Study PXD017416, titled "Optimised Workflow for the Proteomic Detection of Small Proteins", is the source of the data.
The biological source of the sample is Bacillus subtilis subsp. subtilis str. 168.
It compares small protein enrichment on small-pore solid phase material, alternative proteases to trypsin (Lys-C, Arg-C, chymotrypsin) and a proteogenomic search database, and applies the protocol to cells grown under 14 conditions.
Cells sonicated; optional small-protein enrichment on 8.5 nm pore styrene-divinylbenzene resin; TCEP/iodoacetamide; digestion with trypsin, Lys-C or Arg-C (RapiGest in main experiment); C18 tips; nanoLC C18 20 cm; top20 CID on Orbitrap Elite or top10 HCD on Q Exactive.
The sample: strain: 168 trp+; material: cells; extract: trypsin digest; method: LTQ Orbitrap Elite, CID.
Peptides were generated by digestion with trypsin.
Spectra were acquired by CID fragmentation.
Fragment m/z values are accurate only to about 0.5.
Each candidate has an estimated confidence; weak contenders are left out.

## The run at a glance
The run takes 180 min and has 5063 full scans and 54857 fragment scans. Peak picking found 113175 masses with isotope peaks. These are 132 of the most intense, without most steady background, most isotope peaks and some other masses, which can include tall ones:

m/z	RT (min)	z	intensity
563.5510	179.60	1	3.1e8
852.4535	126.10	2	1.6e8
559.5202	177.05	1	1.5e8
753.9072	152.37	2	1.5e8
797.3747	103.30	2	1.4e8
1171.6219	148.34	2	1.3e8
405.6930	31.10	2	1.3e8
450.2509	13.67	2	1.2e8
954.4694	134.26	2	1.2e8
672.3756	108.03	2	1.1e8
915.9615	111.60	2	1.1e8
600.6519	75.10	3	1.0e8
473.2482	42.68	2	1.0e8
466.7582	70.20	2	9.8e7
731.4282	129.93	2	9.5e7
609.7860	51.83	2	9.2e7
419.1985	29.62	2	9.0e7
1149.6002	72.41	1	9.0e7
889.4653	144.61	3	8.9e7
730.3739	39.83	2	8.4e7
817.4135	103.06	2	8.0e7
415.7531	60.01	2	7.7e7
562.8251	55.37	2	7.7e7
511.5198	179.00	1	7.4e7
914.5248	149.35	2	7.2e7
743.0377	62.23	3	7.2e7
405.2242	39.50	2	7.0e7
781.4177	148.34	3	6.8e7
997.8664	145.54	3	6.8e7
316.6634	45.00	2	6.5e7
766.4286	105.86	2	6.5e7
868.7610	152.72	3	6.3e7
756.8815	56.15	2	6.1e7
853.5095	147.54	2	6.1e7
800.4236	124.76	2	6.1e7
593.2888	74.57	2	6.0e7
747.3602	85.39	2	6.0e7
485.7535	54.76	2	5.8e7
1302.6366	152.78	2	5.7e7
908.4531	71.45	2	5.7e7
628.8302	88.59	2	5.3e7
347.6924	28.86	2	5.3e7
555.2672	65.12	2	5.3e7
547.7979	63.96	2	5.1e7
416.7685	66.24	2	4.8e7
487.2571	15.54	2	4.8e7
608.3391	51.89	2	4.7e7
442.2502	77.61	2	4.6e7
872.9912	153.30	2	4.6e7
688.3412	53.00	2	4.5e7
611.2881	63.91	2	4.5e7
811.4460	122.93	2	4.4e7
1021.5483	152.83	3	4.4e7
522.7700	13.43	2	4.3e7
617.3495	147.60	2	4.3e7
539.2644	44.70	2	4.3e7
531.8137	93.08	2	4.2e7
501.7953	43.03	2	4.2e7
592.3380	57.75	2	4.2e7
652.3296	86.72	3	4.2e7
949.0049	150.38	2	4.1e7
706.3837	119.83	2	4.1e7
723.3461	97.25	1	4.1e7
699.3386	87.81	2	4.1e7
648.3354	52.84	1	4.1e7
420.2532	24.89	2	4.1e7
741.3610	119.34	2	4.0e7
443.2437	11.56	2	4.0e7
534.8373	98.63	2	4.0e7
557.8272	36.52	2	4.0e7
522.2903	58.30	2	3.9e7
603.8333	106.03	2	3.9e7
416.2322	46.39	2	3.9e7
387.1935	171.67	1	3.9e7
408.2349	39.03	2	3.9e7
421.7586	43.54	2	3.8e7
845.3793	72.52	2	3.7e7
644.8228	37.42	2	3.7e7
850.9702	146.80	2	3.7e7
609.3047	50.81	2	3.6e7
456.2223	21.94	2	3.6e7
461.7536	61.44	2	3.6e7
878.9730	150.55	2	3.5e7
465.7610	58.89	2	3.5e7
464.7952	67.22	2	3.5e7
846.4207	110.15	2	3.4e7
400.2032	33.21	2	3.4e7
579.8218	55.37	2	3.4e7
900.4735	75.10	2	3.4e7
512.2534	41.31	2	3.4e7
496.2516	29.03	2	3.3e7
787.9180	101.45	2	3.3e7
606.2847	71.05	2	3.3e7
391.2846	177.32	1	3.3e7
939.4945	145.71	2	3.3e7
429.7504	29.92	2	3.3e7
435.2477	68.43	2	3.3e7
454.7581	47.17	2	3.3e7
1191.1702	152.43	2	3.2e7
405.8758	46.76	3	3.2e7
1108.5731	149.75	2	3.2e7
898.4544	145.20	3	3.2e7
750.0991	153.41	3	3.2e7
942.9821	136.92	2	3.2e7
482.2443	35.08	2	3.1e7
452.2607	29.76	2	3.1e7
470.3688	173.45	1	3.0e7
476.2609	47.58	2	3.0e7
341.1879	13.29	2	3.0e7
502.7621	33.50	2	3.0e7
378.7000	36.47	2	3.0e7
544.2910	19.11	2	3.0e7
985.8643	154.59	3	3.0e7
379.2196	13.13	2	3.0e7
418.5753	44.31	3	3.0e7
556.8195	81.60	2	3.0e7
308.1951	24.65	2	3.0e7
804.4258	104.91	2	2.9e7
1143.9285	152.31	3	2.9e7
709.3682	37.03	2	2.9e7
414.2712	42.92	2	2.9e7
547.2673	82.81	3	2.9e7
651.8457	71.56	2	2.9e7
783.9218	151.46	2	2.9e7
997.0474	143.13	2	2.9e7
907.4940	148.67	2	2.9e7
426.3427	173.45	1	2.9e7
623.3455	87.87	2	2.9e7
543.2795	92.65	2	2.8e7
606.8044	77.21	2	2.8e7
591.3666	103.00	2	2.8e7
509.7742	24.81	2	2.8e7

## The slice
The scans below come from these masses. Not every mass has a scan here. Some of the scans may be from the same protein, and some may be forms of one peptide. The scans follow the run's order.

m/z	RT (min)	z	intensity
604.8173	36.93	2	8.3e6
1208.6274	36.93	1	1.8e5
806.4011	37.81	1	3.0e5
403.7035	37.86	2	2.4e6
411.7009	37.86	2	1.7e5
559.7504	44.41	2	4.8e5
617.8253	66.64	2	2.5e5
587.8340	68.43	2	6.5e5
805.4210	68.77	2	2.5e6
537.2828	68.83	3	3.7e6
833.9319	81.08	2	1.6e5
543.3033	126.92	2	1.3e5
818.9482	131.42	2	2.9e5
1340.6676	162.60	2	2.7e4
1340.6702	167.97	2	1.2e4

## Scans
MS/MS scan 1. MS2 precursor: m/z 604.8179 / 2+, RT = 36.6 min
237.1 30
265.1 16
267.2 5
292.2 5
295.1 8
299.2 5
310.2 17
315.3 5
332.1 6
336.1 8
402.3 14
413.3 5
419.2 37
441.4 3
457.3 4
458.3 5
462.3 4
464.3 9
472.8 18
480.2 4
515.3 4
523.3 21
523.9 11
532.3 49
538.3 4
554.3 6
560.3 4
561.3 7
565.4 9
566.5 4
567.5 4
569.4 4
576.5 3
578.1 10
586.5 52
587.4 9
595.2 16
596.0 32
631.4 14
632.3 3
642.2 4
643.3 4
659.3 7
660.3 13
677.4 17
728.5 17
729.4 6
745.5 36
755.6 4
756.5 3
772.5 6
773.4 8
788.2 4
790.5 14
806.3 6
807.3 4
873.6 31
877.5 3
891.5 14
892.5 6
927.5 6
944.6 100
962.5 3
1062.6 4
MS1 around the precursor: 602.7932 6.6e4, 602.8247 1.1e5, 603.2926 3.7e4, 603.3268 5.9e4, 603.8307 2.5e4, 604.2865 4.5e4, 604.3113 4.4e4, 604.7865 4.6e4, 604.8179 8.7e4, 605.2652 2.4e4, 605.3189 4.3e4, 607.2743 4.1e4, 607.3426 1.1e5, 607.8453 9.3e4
What it could be: {"TYAQNVISNAK": "99%"}
What each peak is:
a2	237.1
b2	265.1
y3-NH3	315.3
y3	332.1
b3	336.1
y4-NH3	402.3
y4	419.2
b4	464.3
y9^2	472.8
y5-NH3	515.3
y5	532.3
y10^2	554.3
b5-H2O	560.3
b5-NH3	561.3
precursor-H2O^2	596.0
y6	631.4
y6 M+1	632.3
b6-H2O	659.3
b6-NH3	660.3
b6	677.4
y7-NH3	728.5
y7-NH3 M+1	729.4
y7	745.5
b7-H2O	772.5
b7-NH3	773.4
b7	790.5
y8	873.6
b8	877.5
y9-NH3	927.5
y9	944.6
b10	1062.6

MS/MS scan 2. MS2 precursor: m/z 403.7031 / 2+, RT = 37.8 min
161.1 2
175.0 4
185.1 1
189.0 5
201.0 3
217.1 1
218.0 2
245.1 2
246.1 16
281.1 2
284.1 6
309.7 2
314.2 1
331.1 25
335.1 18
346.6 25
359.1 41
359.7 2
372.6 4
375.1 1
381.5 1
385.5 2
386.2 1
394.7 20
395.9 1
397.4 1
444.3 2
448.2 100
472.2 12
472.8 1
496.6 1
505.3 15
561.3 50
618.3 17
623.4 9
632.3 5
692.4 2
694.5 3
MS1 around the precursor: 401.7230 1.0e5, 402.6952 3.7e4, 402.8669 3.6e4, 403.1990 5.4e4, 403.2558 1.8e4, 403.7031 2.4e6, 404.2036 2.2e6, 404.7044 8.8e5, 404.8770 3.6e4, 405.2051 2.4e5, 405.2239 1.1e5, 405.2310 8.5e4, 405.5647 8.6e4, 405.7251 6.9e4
What it could be: {"GGMILC(+57.02)R": "99%"}
What each peak is:
y1	175.0
a3	218.0
b3	246.1
y4^2	281.1
a4	331.1
y2	335.1
y5^2	346.6
b4	359.1
precursor-H2O^2	394.7
a5	444.3
y3	448.2
b5	472.2
y4	561.3
b6	632.3
y5	692.4

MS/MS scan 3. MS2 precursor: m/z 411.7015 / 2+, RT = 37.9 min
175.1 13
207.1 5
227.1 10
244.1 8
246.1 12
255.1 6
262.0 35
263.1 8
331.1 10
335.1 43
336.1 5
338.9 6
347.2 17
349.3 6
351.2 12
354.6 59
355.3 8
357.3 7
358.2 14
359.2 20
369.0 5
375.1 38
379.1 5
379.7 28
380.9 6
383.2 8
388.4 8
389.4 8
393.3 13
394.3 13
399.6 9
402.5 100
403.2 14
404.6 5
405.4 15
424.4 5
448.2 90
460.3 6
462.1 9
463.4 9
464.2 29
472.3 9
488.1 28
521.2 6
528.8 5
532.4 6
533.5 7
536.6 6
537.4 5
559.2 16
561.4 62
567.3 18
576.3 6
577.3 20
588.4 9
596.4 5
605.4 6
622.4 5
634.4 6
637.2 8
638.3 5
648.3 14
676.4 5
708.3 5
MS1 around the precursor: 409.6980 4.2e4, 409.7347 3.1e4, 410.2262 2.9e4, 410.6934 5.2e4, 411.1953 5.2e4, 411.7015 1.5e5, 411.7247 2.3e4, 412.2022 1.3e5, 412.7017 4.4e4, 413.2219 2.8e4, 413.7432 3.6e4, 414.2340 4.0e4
Relative to scan 2, the neutral mass is about 16.00 Da heavier. The peaks in common include scan 2's y1, y2, y3 and y4. Moved by the same mass: scan 2's b3 to 262.0, b4 to 375.1, b5 to 488.1, b6 to 648.3, y5 to 708.3.
What it could be: {"GGM(+15.99)ILC(+57.02)R": "99%"}
What each peak is:
y1	175.1
b3-H2O	244.1
b3	262.0
y2	335.1
a4	347.2
y5^2	354.6
b4	375.1
y6^2	383.2
precursor-H2O^2	402.5
y3	448.2
b5	488.1
y4	561.4
b6	648.3
y5	708.3

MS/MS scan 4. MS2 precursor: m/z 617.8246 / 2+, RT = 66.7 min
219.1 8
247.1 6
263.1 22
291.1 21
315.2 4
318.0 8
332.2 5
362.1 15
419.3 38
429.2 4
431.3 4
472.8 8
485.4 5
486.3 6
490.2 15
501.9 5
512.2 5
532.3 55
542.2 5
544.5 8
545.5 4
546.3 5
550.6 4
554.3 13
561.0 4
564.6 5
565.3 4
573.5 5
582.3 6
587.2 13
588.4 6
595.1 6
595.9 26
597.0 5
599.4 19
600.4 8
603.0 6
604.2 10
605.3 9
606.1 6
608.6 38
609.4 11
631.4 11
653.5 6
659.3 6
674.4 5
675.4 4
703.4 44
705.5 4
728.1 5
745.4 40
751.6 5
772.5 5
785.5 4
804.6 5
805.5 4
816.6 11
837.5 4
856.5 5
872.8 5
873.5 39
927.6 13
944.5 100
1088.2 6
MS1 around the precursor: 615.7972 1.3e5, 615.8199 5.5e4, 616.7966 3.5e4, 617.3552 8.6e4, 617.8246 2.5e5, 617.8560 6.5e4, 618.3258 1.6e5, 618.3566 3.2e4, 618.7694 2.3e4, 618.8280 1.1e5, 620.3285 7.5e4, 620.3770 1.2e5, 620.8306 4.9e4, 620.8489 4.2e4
Compared with scan 1, this peptide measures about 26.01 Da heavier. Recurring here: that scan's y4, y5, y6, y7, y8, y9, y9^2 and y10^2. Moved by the same mass: that scan's b2 to 291.1, b3 to 362.1, b4 to 490.2, b6 to 703.4, b7 to 816.6.
What it could be: {"(+26.02)-TYAQNVISNAK": "80%"}
What each peak is:
a2	263.1
b2	291.1
y3-NH3	315.2
y3	332.2
b3	362.1
y4	419.3
y9^2	472.8
b4	490.2
y5	532.3
y10^2	554.3
b5-NH3	587.2
b5-NH3 M+1	588.4
b5	604.2
precursor-H2O^2	608.6
y6	631.4
b6	703.4
y7	745.4
b7	816.6
y8-NH3	856.5
y8	873.5
y9	944.5

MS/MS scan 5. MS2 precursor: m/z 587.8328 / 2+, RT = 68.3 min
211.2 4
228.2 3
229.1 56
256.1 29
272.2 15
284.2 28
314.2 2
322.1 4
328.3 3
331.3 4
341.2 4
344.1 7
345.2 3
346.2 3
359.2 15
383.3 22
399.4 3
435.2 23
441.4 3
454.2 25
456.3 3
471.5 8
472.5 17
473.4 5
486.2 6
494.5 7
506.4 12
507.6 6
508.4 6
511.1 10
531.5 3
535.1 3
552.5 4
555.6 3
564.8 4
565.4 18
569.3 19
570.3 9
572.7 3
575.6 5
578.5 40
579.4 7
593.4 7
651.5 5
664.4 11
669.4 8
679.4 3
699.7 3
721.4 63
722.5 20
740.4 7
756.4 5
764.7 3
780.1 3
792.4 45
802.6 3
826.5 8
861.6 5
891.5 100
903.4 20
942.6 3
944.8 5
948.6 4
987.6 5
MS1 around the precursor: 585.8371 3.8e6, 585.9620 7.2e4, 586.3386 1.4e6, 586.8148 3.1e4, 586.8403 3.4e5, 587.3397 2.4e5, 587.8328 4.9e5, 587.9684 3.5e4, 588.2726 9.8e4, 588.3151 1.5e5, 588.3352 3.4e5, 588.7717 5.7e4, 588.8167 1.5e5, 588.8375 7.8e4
What it could be: {"(+57.02)-LIVAGASAYPR": "60%"}
What each peak is:
a2	256.1
y2	272.2
b2	284.2
b3	383.3
y3	435.2
b4	454.2
y4	506.4
precursor-H2O^2	578.5
y5	593.4
y6	664.4
b7	669.4
y7	721.4
y7 M+1	722.5
b8	740.4
y8	792.4
y9	891.5
b9	903.4
y10-NH3	987.6

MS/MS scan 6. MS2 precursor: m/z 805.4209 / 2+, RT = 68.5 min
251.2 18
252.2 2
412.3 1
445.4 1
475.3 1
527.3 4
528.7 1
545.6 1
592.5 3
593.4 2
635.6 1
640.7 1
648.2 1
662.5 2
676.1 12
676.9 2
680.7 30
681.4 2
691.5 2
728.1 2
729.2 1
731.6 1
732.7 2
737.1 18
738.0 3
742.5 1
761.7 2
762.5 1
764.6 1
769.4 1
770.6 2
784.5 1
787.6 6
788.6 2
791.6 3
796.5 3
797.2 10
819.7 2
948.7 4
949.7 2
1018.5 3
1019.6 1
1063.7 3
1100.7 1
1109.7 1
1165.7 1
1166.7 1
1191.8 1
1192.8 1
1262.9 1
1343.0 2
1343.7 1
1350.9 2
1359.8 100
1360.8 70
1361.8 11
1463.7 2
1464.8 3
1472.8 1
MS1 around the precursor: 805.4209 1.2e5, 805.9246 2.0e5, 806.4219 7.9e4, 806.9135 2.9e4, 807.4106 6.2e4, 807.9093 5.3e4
What it could be: {"HLPAQDEQVFNAIK": "99%"}
What each peak is:
b2	251.2
y5	592.5
b12^2	676.1
y12^2	680.7
y13-H2O^2	728.1
b13^2	732.7
y13^2	737.1
b7	791.6
precursor-H2O^2	796.5
y7	819.7
y8	948.7
y8 M+1	949.7
b9	1018.5
b9 M+1	1019.6
y9	1063.7
y12-NH3	1343.0
y12	1359.8
y12 M+1	1360.8

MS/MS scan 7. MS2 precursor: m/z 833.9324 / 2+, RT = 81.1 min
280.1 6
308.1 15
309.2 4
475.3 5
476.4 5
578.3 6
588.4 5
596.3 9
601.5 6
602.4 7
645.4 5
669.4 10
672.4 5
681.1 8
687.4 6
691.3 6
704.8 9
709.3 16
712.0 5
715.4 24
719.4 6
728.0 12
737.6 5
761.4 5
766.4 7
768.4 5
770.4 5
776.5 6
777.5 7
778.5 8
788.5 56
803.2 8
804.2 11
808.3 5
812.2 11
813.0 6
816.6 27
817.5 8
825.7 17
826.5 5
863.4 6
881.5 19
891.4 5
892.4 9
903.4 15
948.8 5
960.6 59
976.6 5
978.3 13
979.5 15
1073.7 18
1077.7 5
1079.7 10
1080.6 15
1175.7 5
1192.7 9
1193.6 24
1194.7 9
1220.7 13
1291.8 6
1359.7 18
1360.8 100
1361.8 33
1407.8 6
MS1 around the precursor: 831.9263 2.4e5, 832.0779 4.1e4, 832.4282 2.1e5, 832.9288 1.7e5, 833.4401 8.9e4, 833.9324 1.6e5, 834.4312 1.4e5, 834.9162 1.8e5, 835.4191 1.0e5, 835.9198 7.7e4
What it could be: {"(+57.02)-HLPAQDEQVFNAIK": "20%", "H(+57.02)LPAQDEQVFNAIK": "5%"}
What each peak is (top candidate):
a2	280.1
b2	308.1
b4	476.4
y10^2	596.3
b6	719.4
y13-H2O^2	728.0
b8	976.6
y12	1359.7
b12	1407.8

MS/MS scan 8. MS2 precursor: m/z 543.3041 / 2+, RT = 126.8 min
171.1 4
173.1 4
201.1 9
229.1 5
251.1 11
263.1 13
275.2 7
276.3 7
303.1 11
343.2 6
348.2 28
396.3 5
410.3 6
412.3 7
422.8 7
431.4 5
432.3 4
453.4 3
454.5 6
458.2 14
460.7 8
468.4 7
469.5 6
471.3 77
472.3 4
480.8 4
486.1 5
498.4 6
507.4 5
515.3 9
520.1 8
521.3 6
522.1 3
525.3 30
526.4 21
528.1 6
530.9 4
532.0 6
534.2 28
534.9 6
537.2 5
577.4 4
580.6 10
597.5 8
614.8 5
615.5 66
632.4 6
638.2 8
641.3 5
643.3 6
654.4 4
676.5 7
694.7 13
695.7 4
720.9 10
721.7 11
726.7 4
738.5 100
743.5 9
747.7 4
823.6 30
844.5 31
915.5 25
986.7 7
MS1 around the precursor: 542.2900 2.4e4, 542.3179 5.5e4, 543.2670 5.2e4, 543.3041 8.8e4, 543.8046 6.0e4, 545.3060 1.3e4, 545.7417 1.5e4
What it could be: {"SIFPGIQGGPL": "99%"}
What each peak is:
a2	173.1
b2	201.1
y2	229.1
y4	343.2
b3	348.2
y5	471.3
y5 M+1	472.3
precursor-H2O^2	534.2
b6-H2O	597.5
b6	615.5
y7	641.3
y8	738.5
b7	743.5

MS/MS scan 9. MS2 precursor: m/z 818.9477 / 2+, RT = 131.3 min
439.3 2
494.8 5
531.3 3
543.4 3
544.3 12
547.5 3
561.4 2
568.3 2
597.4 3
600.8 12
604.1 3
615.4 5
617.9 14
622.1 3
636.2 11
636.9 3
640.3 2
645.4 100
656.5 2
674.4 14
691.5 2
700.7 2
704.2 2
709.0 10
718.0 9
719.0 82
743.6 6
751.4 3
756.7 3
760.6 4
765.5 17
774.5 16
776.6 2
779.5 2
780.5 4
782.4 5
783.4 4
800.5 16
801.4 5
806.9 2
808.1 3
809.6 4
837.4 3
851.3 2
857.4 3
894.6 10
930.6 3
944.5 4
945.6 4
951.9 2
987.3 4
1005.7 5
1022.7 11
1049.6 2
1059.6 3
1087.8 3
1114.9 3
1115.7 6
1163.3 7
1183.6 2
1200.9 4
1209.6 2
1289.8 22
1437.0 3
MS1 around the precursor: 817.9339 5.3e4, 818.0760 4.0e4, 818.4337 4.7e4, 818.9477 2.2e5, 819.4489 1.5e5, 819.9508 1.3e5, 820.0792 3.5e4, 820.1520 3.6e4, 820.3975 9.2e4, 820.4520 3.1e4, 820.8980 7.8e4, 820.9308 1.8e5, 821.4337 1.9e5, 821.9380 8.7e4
Compared with scan 8, this peptide measures about 551.29 Da heavier. Shared peaks include scan 8's b6 and b7. Shifted by that mass: that scan's y2 to 780.5 (y7 here), y4 to 894.6 (y9 here), y5 to 1022.7 (y10 here), y8 to 1289.8 (y13 here).
What it could be: {"SIFPGIQGGPLMHVIA": "99%"}
What each peak is:
y4	439.3
b6-H2O	597.4
b6	615.4
y13^2	645.4
b14-H2O^2	709.0
b14^2	718.0
y14^2	719.0
b7	743.6
b15-H2O^2	765.5
b15^2	774.5
y7	780.5
b8	800.5
b8 M+1	801.4
y9	894.6
y10-NH3	1005.7
y10	1022.7
y13	1289.8
y14	1437.0

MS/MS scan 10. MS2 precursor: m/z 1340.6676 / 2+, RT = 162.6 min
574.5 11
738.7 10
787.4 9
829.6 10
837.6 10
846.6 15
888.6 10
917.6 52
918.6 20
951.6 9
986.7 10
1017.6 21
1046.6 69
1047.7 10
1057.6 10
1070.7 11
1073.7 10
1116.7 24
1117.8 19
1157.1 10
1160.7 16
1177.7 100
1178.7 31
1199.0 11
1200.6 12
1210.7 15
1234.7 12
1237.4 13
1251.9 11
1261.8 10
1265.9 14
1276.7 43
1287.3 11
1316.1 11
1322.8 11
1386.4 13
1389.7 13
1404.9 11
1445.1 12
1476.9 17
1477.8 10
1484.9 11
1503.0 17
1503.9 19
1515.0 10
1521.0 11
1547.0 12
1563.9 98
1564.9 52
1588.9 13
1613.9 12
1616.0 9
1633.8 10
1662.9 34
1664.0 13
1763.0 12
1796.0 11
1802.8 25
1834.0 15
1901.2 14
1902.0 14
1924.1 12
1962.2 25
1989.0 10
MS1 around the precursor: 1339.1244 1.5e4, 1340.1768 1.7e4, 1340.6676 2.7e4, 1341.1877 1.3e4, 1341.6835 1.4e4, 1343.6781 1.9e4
What it could be: {"IELIASENFVSEAVMEAQGSVLTNK selected as M+1": "90%"}
What each peak is:
y5	574.5
y8-NH3	829.6
y8	846.6
y9	917.6
y9 M+1	918.6
b9	1017.6
y10	1046.6
y10 M+1	1047.7
y20^2	1070.7
b10	1116.7
b10 M+1	1117.8
y11-NH3	1160.7
y11	1177.7
y11 M+1	1178.7
y12	1276.7
y14	1476.9
y14 M+1	1477.8
b14-H2O	1484.9
b14	1503.0
b14 M+1	1503.9
y15	1563.9
y15 M+1	1564.9
b15	1633.8
y16	1662.9
y16 M+1	1664.0
b16	1763.0
b17	1834.0
y18	1924.1

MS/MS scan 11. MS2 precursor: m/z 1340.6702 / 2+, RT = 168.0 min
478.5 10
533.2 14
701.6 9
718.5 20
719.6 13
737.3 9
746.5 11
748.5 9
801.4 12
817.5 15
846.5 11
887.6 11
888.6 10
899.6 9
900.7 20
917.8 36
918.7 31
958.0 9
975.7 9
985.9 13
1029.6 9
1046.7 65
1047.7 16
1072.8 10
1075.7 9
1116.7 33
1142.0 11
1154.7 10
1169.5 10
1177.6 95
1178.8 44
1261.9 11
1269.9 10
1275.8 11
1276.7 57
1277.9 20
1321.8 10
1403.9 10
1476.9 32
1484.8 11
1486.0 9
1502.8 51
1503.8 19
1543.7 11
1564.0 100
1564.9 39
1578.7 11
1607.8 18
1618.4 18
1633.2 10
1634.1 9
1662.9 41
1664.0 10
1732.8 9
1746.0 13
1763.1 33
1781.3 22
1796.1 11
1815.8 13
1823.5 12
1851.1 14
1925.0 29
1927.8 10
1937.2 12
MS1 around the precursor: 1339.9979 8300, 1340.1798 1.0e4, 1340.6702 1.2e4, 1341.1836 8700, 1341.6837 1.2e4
What it could be: {"IELIASENFVSEAVMEAQGSVLTNK selected as M+1": "80%"}
What each peak is:
y7	718.5
y8	846.5
y9-H2O	899.6
y9-NH3	900.7
y9	917.8
y10-NH3	1029.6
y10	1046.7
y10 M+1	1047.7
b10	1116.7
y11	1177.6
y11 M+1	1178.8
y12	1276.7
y12 M+1	1277.9
b13	1403.9
y14	1476.9
b14-H2O	1484.8
b14-H2O M+1	1486.0
b14	1502.8
b14 M+1	1503.8
y15	1564.0
y15 M+1	1564.9
y16	1662.9
y16 M+1	1664.0
b16-NH3	1746.0
b16	1763.1

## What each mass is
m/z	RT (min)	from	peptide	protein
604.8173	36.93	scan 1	TYAQNVISNAK	glyA
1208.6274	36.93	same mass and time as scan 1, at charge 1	TYAQNVISNAK	glyA
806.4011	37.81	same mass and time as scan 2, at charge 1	GGMILC(+57.02)R	glyA
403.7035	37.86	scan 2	GGMILC(+57.02)R	glyA
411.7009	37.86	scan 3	GGM(+15.99)ILC(+57.02)R	glyA
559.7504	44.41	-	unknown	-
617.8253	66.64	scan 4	(+26.02)-TYAQNVISNAK (uncertain)	glyA, if the peptide is right
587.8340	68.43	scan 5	(+57.02)-LIVAGASAYPR (uncertain)	glyA, if the peptide is right
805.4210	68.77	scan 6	HLPAQDEQVFNAIK	glyA
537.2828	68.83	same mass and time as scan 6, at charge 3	HLPAQDEQVFNAIK	glyA
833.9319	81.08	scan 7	(+57.02)-HLPAQDEQVFNAIK (only a guess)	glyA, if the peptide is right
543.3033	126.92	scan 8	SIFPGIQGGPL	glyA
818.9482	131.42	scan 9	SIFPGIQGGPLMHVIA	glyA
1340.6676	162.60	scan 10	IELIASENFVSEAVMEAQGSVLTNK selected as M+1	glyA
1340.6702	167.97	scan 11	IELIASENFVSEAVMEAQGSVLTNK selected as M+1 (uncertain)	glyA, if the peptide is right

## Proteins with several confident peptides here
- Scans 1, 2, 3, 6, 8, 9 and 10: 6 peptides of Serine hydroxymethyltransferase (glyA, P39148). These scans cover residues 3-16, 26-50, 233-239, 249-264 and 280-290 of its 415 residues. Scans 4, 5, 7 and 11 may belong here too.